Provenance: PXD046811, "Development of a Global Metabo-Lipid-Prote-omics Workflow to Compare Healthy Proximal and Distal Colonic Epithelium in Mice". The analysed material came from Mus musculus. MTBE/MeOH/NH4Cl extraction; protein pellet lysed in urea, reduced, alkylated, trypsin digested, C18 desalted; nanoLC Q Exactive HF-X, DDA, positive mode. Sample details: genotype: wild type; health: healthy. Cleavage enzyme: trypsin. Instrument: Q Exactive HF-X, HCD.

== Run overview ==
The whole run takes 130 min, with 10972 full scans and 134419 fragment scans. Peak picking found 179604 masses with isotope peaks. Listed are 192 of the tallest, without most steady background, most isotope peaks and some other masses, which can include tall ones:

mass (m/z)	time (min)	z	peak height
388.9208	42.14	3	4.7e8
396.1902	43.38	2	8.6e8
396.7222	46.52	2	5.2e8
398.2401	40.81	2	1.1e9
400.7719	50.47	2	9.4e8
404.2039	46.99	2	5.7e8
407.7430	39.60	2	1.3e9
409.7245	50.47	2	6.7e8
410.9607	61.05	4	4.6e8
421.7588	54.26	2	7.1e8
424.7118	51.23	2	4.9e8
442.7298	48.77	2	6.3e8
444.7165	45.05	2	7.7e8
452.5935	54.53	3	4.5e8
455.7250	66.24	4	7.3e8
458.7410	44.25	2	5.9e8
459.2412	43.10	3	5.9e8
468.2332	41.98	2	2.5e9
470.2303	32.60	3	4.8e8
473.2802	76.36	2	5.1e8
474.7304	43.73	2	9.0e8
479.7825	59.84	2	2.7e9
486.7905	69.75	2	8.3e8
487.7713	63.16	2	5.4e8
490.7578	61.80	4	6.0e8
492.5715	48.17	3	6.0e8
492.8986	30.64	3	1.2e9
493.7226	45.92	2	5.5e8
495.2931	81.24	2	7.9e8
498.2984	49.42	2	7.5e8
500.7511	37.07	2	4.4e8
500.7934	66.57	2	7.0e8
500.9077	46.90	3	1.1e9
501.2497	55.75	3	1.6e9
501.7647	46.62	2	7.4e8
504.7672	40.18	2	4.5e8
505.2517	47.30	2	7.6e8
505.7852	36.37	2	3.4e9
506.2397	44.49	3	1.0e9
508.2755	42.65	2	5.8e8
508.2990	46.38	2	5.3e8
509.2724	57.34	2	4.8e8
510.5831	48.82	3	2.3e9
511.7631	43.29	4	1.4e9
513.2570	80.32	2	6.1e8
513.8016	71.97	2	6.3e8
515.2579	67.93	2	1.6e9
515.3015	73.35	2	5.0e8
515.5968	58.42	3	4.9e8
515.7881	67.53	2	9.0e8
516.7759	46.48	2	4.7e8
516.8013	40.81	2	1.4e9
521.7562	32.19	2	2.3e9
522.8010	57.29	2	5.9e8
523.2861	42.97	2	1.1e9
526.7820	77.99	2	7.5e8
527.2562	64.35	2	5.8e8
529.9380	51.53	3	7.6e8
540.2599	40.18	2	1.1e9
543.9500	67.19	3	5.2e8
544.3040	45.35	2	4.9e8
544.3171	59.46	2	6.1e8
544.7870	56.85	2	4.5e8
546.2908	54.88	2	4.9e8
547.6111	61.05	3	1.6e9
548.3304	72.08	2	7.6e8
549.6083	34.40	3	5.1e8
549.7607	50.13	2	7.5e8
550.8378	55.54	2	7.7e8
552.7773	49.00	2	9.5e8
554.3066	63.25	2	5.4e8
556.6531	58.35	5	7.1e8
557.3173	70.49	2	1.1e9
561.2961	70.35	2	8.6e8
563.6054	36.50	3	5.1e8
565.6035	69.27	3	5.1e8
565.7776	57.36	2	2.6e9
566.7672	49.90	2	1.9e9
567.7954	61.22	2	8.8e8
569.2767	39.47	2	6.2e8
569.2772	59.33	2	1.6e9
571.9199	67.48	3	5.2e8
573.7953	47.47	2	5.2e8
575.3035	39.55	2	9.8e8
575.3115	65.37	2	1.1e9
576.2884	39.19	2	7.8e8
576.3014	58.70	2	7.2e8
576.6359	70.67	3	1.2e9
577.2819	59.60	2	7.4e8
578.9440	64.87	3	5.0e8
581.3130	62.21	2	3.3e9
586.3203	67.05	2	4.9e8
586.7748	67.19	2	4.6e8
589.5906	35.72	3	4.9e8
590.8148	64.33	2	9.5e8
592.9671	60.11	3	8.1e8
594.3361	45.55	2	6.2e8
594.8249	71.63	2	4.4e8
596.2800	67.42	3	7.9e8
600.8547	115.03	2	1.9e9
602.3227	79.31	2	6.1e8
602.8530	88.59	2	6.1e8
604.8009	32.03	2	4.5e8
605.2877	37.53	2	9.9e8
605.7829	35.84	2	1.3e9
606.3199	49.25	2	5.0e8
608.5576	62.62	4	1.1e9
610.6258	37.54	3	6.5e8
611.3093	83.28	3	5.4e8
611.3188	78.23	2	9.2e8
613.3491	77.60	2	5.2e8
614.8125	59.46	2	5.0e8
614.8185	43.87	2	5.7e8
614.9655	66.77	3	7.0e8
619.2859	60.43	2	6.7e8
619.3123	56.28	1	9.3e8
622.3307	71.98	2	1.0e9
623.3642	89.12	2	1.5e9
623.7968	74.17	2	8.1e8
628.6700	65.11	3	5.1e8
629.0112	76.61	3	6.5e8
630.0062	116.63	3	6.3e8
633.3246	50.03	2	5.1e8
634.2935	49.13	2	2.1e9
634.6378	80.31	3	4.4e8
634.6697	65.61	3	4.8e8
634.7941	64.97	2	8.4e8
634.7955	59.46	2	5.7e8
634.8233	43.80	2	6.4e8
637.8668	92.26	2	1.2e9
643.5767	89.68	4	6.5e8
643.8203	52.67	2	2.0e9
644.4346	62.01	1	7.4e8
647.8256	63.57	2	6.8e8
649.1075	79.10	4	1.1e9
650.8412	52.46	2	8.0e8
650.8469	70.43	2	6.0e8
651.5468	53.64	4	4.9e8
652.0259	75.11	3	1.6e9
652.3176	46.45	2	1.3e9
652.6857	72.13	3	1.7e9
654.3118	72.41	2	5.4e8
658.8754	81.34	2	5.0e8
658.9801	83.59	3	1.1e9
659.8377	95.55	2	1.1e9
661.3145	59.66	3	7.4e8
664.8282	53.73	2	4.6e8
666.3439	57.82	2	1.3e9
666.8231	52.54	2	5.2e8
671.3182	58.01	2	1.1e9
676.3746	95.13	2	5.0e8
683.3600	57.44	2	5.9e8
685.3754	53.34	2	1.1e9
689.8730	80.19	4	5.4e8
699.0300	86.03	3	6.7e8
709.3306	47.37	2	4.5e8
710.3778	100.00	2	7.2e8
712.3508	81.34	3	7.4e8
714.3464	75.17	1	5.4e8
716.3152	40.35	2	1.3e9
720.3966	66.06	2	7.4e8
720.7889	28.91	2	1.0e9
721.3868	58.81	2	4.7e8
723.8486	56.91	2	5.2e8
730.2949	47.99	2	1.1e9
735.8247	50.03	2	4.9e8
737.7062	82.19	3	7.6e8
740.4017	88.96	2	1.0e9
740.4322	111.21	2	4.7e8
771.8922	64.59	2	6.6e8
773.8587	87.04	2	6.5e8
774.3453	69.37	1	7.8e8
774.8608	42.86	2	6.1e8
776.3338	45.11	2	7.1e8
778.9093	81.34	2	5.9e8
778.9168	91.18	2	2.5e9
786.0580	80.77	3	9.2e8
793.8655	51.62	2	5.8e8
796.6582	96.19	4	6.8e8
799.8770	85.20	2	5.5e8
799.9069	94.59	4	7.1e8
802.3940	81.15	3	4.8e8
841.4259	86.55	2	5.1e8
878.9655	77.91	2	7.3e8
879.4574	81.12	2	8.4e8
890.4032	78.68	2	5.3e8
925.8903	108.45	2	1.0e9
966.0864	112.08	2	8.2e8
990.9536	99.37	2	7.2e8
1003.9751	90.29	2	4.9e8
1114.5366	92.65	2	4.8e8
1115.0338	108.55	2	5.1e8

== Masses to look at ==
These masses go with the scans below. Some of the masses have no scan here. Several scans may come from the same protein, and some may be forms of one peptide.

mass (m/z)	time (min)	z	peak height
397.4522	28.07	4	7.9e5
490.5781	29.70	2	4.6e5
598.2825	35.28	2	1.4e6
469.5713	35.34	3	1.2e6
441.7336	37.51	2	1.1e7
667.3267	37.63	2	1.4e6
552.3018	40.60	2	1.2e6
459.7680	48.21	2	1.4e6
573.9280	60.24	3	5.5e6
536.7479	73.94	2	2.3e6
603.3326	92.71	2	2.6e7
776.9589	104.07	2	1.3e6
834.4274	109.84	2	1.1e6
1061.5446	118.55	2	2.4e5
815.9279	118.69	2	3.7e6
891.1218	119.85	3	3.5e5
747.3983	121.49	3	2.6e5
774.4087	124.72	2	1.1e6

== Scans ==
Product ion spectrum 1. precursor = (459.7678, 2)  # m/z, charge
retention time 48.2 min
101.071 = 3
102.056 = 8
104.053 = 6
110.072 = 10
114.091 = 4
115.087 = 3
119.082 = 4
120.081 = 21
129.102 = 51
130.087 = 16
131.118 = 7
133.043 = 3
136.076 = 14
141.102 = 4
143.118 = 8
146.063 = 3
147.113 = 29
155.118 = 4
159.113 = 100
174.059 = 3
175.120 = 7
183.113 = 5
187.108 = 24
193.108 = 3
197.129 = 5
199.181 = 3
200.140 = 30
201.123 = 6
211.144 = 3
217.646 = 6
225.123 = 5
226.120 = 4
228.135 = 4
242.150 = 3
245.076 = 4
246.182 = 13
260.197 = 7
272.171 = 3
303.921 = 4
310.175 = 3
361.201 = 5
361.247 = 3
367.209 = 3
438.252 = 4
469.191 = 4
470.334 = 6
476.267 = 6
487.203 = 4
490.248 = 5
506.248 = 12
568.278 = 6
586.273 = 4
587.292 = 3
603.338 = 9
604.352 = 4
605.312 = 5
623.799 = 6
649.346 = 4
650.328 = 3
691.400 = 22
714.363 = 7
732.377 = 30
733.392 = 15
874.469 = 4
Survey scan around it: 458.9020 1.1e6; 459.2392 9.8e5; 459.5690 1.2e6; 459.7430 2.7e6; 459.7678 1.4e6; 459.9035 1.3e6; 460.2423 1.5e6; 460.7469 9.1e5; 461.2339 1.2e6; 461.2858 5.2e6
Fragment assignments: -
Shortlist: unassigned

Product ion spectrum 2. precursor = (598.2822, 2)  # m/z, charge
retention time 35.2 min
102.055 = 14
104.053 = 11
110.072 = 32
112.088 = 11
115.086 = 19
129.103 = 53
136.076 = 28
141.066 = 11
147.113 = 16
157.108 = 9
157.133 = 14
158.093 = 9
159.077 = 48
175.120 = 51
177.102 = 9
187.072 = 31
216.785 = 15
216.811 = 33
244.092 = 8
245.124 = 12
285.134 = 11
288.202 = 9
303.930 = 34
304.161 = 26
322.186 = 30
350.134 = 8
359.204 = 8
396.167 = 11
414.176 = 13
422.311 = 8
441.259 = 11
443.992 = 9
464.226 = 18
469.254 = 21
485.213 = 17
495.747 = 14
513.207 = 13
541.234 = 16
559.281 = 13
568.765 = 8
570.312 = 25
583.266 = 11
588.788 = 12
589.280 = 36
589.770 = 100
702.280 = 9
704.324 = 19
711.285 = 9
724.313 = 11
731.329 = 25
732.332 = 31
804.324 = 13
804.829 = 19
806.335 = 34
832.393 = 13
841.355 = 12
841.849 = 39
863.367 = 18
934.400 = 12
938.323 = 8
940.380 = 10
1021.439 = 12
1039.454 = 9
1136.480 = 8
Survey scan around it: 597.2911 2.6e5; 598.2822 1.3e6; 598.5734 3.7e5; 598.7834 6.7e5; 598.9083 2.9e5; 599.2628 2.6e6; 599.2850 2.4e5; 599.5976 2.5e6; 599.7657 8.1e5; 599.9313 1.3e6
Fragment assignments:
175.120  y1 +R
464.226  y4 +MAS
724.313  y6 +ME
940.380  y8 +SE
1039.454  y9 +V
732.332  b6
863.367  b7 +M
934.400  b8 +A
1021.439  b9 +S
157.108  y1-18
158.093  y1-17
245.124  y2-17
589.280  precursor-18^2+
589.770  precursor-17^2+
102.055  Imm-E
104.053  Imm-M
112.088  Imm-R-17
Shortlist:
1. RVSEMEMASR 0.99
Source protein: Fibulin-2 (Fbln2, P37889)

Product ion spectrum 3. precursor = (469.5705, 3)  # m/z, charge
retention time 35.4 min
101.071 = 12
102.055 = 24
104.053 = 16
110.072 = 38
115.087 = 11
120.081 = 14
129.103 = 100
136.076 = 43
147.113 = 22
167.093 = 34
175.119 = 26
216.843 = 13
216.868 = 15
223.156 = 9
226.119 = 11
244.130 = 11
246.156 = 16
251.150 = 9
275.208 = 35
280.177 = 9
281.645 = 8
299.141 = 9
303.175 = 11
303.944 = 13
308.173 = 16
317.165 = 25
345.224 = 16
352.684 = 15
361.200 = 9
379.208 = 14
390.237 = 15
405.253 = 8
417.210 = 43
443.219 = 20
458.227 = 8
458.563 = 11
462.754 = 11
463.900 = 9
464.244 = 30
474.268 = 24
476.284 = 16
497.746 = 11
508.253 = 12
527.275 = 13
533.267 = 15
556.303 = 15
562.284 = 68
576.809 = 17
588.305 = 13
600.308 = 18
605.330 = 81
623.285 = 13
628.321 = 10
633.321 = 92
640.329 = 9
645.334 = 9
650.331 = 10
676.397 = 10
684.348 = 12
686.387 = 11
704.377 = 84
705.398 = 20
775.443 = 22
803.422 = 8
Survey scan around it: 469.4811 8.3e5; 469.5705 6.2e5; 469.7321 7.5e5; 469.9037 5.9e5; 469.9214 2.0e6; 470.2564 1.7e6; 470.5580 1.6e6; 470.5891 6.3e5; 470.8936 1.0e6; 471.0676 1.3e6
Fragment assignments:
175.119  y1 +R
443.219  y3 +HM
556.303  y4 +L
251.150  b2 +HL
379.208  b3 +Q
508.253  b4 +E
361.200  b3-18
223.156  a2
463.900  precursor-17^3+
101.071  Imm-Q
102.055  Imm-E
104.053  Imm-M
110.072  Imm-H
Shortlist:
1. HLQENTQLHMR 0.90
Source protein: TNF receptor-associated factor 6 (Traf6, P70196)

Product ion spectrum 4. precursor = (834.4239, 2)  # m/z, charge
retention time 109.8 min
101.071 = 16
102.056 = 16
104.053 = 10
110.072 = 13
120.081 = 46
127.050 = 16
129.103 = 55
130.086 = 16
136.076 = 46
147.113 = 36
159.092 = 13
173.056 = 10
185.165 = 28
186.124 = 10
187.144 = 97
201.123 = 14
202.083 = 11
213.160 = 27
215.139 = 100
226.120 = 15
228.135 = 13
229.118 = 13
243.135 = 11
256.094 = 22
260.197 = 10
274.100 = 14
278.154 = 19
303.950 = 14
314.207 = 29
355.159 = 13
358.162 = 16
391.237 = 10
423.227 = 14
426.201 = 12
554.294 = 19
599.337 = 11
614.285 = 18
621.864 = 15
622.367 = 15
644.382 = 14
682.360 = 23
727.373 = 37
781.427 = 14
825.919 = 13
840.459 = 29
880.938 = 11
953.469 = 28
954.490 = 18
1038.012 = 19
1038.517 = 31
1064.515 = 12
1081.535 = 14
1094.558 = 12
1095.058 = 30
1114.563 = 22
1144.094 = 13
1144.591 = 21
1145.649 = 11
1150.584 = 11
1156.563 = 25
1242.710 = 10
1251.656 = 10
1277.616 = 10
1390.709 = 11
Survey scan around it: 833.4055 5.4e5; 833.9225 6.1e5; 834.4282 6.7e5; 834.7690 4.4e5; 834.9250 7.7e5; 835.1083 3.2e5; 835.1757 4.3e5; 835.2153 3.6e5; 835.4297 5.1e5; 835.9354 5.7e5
Fragment assignments:
147.113  y1 +K
278.154  y2 +M
391.237  y3 +L
727.373  y13^2+
1277.616  b12
1390.709  b13 +L
129.103  y1-18
130.086  y1-17
825.919  precursor-17^2+
101.071  Imm-Q
104.053  Imm-M
Shortlist:
1. VDLNLNGPNPDQLMK 0.60
2. M[Oxidation]QGNQRGRYGLLMK 0.05
More than one peptide fits the precursor and some of the fragments.
Source protein: Tripartite motif family-like 2 (Triml2, E9PW10), if the peptide is right

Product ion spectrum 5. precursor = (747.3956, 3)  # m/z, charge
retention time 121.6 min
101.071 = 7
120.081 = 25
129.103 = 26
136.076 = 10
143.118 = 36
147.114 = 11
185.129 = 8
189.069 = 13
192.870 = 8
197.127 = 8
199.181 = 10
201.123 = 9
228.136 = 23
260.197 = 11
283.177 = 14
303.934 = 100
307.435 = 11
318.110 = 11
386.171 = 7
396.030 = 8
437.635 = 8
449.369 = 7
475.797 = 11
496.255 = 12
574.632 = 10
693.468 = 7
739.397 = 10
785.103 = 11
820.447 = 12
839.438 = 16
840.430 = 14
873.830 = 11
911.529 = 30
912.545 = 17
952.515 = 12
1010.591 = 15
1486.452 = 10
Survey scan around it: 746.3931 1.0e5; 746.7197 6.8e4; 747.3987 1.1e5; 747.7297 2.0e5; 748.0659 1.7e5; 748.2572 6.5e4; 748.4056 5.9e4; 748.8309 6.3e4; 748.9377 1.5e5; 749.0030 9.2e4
Fragment assignments: -
Shortlist: no peptide assigned

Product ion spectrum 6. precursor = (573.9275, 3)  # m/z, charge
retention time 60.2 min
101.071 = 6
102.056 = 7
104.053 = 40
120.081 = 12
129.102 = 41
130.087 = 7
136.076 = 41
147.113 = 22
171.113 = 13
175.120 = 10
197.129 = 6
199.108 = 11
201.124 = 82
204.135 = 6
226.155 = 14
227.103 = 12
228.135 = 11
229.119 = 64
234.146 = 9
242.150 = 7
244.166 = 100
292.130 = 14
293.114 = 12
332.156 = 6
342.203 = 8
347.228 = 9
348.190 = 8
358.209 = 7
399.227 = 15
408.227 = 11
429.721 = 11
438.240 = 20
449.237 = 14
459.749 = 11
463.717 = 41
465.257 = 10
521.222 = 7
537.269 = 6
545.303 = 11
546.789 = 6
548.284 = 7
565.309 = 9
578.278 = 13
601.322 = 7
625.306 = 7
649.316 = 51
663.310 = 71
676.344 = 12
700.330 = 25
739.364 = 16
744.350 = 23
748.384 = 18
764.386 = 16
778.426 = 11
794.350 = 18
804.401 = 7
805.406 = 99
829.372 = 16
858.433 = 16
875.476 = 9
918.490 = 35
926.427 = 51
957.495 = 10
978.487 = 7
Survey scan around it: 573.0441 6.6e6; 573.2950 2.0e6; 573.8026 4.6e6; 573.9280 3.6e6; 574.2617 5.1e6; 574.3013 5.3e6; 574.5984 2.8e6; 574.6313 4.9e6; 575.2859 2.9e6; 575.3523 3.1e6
Fragment assignments:
147.113  y1 +K
408.227  y3 +NF
537.269  y4 +E
700.330  y5 +Y
829.372  y6 +E
926.427  y7 +P
463.717  y7^2+
548.284  b5
663.310  b6 +D
332.156  b6^2+
794.350  b7 +M
129.102  y1-18
130.087  y1-17
120.081  b3-18^2+
292.130  int AGY
101.071  Imm-Q
102.056  Imm-E
104.053  Imm-M
136.076  Imm-Y
Shortlist:
1. KAGYQDMPEYENFK 0.99
Source protein: Protein transport protein Sec23B (Sec23b, Q9D662)
Further peaks fit a co-eluting peptide: DIIGVAETGSGK [z=2] - y2 204.135, b2 229.119, b3 342.203, y4 348.190, b4 399.227, y5 449.237, y6 578.278, y7 649.316, y8 748.384, y9 805.406, y10 918.490

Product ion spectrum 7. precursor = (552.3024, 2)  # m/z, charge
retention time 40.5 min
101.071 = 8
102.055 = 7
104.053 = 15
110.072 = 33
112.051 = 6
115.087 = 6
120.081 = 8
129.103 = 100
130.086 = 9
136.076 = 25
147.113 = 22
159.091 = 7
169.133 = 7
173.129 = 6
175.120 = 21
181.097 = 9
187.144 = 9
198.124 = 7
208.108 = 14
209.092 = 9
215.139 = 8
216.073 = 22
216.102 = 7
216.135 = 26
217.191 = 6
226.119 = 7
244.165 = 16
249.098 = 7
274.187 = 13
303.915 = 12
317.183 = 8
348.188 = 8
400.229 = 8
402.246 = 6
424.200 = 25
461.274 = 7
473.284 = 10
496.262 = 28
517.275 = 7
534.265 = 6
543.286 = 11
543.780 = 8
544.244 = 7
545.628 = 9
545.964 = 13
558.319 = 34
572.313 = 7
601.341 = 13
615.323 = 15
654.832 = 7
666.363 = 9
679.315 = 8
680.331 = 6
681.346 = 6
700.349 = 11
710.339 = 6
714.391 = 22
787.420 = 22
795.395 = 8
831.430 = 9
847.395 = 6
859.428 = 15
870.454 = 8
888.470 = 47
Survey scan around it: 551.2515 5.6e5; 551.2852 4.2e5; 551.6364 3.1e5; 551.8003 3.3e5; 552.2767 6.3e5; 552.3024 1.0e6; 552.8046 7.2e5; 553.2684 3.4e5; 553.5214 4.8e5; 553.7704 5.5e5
Fragment assignments:
175.120  y1 +R
402.246  y3 +NL
473.284  y4 +A
601.341  y5 +Q
787.420  y6 +W
888.470  y7 +T
216.135  b2 +SK
317.183  b3 +T
870.454  y7-18
198.124  b2-18
101.071  Imm-Q
159.091  Imm-W
Shortlist:
1. SKTWQANLR 0.99
Source protein: Eukaryotic translation initiation factor 4E (Eif4e, P63073)

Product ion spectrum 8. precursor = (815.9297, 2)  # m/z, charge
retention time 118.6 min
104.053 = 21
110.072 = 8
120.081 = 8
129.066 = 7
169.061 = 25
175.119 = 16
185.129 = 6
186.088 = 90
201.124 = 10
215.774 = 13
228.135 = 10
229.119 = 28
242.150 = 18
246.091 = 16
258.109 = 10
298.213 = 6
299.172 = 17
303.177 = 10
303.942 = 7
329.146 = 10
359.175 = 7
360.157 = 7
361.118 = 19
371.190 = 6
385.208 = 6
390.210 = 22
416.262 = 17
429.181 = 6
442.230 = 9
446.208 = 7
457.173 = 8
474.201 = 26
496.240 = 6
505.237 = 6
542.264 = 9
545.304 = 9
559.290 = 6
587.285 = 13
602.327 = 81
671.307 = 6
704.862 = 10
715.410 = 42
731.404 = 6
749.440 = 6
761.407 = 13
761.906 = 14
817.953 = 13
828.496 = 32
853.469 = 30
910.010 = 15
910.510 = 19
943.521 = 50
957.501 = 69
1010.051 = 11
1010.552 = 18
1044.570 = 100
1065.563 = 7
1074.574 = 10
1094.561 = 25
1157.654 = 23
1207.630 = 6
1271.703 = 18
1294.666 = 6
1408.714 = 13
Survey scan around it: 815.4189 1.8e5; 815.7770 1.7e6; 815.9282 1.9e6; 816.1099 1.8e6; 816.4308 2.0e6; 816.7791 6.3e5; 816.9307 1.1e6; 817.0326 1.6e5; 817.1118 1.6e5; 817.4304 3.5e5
Fragment assignments:
175.119  y1 +R
303.177  y2 +Q
416.262  y3 +L
545.304  y4 +E
602.327  y5 +G
715.410  y6 +L
828.496  y7 +L
943.521  y8 +D
1044.570  y9 +T
1157.654  y10 +L
1271.703  y11 +N
229.119  b2 +ID
360.157  b3 +M
474.201  b4 +N
587.285  b5 +L
457.173  b4-17
671.307  b6-17
201.124  a2
446.208  a4
559.290  a5
228.135  int NL
242.150  int LQ
246.091  int MN
359.175  int MNL
361.118  int DMN
371.190  int ELQ
104.053  Imm-M
Shortlist:
1. IDMNLTDLLGELQR 0.99
Source protein: Protein transport protein Sec23B (Sec23b, Q9D662) (or a close relative)

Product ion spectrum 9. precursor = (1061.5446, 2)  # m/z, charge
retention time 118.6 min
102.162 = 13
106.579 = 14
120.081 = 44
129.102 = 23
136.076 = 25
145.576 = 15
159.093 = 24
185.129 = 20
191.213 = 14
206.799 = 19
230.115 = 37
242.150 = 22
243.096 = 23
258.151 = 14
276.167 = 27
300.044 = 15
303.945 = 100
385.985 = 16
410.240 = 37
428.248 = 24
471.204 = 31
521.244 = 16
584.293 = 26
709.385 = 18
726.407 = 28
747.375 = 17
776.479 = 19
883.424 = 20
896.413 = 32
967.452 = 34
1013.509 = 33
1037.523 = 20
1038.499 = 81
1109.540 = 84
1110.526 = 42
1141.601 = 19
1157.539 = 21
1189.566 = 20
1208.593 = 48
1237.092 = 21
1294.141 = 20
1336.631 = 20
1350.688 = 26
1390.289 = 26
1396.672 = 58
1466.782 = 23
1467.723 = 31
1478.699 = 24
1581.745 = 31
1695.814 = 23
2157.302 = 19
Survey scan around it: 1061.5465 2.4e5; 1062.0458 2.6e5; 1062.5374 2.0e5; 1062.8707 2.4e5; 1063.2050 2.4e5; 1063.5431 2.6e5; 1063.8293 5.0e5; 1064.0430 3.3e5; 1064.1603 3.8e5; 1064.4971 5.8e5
Fragment assignments:
276.167  y2 +TR
896.413  y7
967.452  y8 +A
1038.499  y9 +A
1109.540  y10 +A
1208.593  y11 +V
1396.672  y13 +ST
1467.723  y14 +A
1581.745  y15 +N
185.129  b2 +AL
242.150  b3 +G
428.248  b5 +SV
726.407  b8 +LNA
747.375  y6-18
410.240  b5-18
709.385  b8-17
Shortlist:
1. ALGSVLNASTVAAAMC[Carbamidomethyl]MVVTR 0.99
Source protein: RNA-binding protein Ro60 (RO60, O08848)

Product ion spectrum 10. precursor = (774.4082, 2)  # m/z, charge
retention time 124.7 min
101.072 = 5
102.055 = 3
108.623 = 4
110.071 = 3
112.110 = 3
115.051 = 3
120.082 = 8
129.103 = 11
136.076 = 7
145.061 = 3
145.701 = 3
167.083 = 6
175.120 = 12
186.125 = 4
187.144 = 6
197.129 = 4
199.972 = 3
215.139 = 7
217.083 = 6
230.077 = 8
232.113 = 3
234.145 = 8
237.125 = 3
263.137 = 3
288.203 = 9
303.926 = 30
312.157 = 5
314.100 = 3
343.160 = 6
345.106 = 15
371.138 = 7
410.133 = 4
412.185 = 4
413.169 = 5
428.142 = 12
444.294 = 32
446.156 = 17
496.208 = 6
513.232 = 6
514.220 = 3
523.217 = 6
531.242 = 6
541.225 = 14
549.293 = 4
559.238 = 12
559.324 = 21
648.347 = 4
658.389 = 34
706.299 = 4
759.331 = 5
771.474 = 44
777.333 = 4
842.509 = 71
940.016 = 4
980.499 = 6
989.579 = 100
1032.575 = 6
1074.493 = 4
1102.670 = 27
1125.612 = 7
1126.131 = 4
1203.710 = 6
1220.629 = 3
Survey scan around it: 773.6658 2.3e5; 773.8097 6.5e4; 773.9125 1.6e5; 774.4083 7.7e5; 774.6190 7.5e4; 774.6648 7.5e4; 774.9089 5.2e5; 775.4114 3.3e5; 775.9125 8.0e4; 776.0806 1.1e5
Fragment assignments:
175.120  y1 +R
989.579  y7
1102.670  y8 +L
1203.710  y9 +T
345.106  b3 +DDN
446.156  b4 +T
559.238  b5 +L
428.142  b4-18
541.225  b5-18
531.242  a5
Shortlist:
1. DDNTLVC[Carbamidomethyl]LKWKR 0.90
Source protein: Cilia- and flagella-associated protein 43 (Cfap43, E9Q7R9)

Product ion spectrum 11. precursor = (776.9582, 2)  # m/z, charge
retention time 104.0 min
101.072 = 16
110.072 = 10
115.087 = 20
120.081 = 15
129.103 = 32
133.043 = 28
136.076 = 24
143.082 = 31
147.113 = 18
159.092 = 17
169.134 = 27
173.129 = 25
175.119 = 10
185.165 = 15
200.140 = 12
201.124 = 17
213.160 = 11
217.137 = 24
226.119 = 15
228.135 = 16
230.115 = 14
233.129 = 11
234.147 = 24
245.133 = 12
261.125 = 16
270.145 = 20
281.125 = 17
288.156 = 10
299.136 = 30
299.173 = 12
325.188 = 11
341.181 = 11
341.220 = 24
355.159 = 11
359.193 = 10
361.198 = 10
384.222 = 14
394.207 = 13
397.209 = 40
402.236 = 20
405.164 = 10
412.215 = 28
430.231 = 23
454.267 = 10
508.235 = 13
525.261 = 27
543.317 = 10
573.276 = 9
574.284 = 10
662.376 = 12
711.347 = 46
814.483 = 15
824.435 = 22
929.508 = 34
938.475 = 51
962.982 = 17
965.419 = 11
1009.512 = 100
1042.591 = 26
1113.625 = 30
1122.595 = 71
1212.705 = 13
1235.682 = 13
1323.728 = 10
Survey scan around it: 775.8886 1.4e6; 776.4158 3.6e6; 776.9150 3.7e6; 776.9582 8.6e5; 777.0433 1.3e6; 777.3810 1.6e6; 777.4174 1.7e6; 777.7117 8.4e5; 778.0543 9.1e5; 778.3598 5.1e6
Fragment assignments:
175.119  y1 +R
814.483  y7
929.508  y8 +N[Deamidated]
1042.591  y9 +L
1113.625  y10 +A
1212.705  y11 +V
213.160  b2 +IV
341.220  b3 +Q
1323.728  y12-17
185.165  a2
101.072  Imm-Q
Shortlist:
1. IVQVALN[Deamidated]GLENILR 0.99
Source protein: Importin subunit alpha-7 (Kpna6, O35345) (or a close relative)

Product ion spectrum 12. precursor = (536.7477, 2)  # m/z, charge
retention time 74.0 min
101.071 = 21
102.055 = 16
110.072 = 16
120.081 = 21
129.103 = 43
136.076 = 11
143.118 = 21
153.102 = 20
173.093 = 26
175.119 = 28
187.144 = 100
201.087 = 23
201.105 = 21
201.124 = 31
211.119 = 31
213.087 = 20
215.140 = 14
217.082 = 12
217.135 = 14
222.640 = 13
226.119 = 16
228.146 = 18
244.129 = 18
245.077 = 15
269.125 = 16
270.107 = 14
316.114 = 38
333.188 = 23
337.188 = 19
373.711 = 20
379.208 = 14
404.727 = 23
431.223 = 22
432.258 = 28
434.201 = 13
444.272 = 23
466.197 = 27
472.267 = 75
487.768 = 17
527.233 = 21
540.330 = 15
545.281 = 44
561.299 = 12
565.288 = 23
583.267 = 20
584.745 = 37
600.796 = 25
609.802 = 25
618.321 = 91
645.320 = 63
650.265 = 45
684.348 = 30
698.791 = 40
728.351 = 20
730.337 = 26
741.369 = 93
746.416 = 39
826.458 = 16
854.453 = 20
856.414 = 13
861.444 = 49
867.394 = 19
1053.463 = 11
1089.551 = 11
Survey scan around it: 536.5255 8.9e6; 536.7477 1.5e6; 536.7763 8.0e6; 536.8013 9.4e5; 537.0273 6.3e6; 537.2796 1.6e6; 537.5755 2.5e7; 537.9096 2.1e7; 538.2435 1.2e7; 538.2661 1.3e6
Fragment assignments:
379.208  y3 +GRF
565.288  y4 +W
728.351  y5 +Y
856.414  y6 +Q
217.082  b2 +TD
101.071  Imm-Q
120.081  Imm-F
136.076  Imm-Y
Shortlist:
1. TDQYWGRF 0.90
Source protein: Cathepsin B (Ctsb, P10605)
Further peaks fit a co-eluting peptide: ARPFPDGLAEDIDKGEVSAR [z=4] - y1 175.119, b2 228.146, y3 333.188, y4 432.258, b4 472.267, y5 561.299, y6 618.321, b6 684.348, b7 741.369, y7 746.416, b8 854.453, y8 861.444, y10 1089.551

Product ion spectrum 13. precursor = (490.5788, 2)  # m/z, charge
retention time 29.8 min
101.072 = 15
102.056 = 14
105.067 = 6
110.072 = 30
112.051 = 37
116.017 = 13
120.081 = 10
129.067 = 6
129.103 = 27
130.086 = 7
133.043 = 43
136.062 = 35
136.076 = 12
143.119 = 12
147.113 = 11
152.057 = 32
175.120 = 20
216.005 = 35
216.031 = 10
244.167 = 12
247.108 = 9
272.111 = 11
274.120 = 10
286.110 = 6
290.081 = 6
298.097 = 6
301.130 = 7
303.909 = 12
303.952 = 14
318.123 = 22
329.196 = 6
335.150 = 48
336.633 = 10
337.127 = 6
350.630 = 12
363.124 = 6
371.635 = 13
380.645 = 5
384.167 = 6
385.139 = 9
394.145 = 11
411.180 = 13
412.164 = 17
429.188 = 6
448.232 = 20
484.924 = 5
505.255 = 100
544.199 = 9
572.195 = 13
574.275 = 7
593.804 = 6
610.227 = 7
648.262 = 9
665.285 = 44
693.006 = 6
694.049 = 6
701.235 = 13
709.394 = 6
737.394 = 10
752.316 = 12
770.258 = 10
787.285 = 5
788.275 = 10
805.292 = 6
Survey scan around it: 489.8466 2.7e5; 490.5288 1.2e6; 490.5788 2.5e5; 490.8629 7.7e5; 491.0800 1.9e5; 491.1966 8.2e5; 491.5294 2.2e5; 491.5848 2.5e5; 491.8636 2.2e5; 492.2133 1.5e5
Fragment assignments: -
Shortlist: unknown
Seems to contain ions of: QYHC[Carbamidomethyl]ESC[Carbamidomethyl]GIC[Carbamidomethyl]R [z=3] - y1 175.120, y2 335.150, b3 429.188, y3 448.232, y4 505.255, y5 665.285, y6 752.316, b6 805.292

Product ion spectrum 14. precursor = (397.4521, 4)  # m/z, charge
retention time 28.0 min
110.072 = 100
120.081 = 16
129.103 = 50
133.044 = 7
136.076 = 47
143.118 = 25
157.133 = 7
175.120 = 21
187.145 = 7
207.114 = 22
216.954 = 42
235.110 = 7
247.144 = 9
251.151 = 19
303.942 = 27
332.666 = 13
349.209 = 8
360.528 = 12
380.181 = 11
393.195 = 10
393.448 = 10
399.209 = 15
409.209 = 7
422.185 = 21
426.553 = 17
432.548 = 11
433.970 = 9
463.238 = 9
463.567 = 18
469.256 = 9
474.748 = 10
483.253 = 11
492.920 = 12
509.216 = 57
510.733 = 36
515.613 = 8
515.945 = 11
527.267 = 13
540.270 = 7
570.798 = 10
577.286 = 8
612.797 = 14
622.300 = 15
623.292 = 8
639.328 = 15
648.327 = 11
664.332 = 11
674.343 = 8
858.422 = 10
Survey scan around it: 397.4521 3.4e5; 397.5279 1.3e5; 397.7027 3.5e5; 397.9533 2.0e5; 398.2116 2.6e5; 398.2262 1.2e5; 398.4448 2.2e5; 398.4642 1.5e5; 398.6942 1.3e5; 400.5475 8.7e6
Fragment assignments:
175.120  y1 +R
422.185  y3 +SC[Carbamidomethyl]
509.216  y4 +S
622.300  y5 +L
380.181  y6^2+ +H
858.422  y7 +V
577.286  y10^2+ +GHT
612.797  y11^2+ +A
648.327  y12^2+ +A
432.548  y12^3+
483.253  b9^2+
393.195  precursor-17^4+
207.114  int YA-28
235.110  int YA
251.151  int HL
110.072  Imm-H
133.044  Imm-C(cam)
136.076  Imm-Y
393.448  precursor-17^4+ iso1
Shortlist:
1. KYAAGHTVHLSSC[Carbamidomethyl]R 0.99
Source protein: Fibulin-2 (Fbln2, P37889)

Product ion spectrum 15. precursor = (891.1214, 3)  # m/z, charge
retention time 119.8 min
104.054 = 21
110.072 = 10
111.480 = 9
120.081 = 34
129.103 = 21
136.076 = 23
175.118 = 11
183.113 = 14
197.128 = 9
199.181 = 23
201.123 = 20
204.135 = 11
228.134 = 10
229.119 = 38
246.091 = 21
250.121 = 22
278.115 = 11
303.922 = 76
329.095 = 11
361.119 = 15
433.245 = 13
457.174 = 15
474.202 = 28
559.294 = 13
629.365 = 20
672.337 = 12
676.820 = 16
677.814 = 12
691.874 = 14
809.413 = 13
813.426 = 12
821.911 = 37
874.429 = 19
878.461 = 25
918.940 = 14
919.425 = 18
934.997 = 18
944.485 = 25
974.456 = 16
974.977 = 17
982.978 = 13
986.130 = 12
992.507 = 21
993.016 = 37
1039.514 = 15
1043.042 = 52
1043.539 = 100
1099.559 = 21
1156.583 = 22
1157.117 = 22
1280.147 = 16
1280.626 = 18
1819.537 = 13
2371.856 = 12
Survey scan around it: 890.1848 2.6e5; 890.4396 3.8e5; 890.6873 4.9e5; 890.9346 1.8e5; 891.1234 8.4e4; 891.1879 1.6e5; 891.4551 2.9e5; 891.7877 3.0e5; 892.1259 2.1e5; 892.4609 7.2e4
Fragment assignments:
204.135  y2 +GK
433.245  y4 +TQ
629.365  y6 +PV
944.485  y8 +PW[Dioxidation]
672.337  y11^2+ +QRD
821.911  y14^2+ +GEL
878.461  y15^2+ +L
934.997  y16^2+ +L
992.507  y17^2+ +D
1043.042  y18^2+ +T
1099.559  y19^2+ +L
1156.583  y20^2+ +N
229.119  b2 +ID
474.202  b4 +MN
129.103  y1-18
457.174  b4-17
201.123  a2
361.119  int DMN
104.054  Imm-M
993.016  y17^2+ iso1
1043.539  y18^2+ iso1
Shortlist:
1. IDMNLTDLLGELQRDPW[Dioxidation]PVTQGK 0.85
Source protein: Protein transport protein Sec23B (Sec23b, Q9D662)

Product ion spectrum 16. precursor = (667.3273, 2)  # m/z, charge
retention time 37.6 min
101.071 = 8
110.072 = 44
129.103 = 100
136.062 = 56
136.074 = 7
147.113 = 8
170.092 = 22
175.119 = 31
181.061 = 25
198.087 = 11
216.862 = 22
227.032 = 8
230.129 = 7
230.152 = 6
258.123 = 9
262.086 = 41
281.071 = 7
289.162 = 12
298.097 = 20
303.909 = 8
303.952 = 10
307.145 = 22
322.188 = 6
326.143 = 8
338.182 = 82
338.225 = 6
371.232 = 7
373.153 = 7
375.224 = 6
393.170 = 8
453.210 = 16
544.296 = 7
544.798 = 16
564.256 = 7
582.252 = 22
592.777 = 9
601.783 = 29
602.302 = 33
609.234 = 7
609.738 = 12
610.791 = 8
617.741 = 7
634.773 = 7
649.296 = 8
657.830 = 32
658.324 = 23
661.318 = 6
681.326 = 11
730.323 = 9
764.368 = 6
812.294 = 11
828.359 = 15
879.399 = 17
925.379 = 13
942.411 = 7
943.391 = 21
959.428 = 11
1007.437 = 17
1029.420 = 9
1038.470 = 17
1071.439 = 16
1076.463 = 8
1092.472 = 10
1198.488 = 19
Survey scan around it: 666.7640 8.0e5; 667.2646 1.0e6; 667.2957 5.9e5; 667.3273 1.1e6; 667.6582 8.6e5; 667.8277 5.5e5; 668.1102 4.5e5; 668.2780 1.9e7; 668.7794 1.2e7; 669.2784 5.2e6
Fragment assignments:
375.224  y3 +KDI
1092.472  y9
371.232  b3 +KLE
730.323  b6 +EDD
959.428  b8 +QT
601.783  b10^2+ +KD
942.411  b8-17
592.777  b10-18^2+
658.324  precursor-18^2+
101.071  Imm-Q
Shortlist:
1. KLEEDDQTKDI 0.90
Source protein: YEATS domain-containing protein 4 (Yeats4, Q9CR11)
Further peaks fit a co-eluting peptide: NM[Oxidation]QDM[Oxidation]VEDYR [z=2] - y1 175.119, b2 262.086, y2 338.182, y3 453.210, y4 582.252, y5 681.326, y6 828.359, y8 1071.439

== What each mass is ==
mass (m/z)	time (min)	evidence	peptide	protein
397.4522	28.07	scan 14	KYAAGHTVHLSSC[Carbamidomethyl]R	Fbln2
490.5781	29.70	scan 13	unassigned	-
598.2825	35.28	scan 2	RVSEMEMASR	Fbln2
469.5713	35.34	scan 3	HLQENTQLHMR	Traf6
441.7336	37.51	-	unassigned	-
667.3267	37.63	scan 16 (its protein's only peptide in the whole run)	KLEEDDQTKDI	Yeats4 (rests on one peptide)
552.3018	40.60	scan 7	SKTWQANLR	Eif4e
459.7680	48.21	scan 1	unassigned	-
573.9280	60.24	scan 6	KAGYQDMPEYENFK	Sec23b
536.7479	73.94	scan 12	TDQYWGRF	Ctsb
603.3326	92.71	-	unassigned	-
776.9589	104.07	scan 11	IVQVALN[Deamidated]GLENILR	Kpna6 (or a close relative)
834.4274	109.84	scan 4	VDLNLNGPNPDQLMK (uncertain)	Triml2, if the peptide is right
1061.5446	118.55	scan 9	ALGSVLNASTVAAAMC[Carbamidomethyl]MVVTR	RO60
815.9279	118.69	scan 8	IDMNLTDLLGELQR	Sec23b (or a close relative)
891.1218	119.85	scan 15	IDMNLTDLLGELQRDPW[Dioxidation]PVTQGK	Sec23b
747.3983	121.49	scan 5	unassigned	-
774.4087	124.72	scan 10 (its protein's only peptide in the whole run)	DDNTLVC[Carbamidomethyl]LKWKR	Cfap43 (rests on one peptide)

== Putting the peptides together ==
- Scans 2 and 14: 2 peptides of Fibulin-2 (Fbln2, P37889). These scans cover residues 144-157 and 566-575 of its 1221 residues.
- Scans 6, 8 and 15: 3 peptides of Protein transport protein Sec23B (Sec23b, Q9D662). These scans cover residues 238-260 and 671-684 of its 767 residues. 1 of the peptides could also come from a close relative.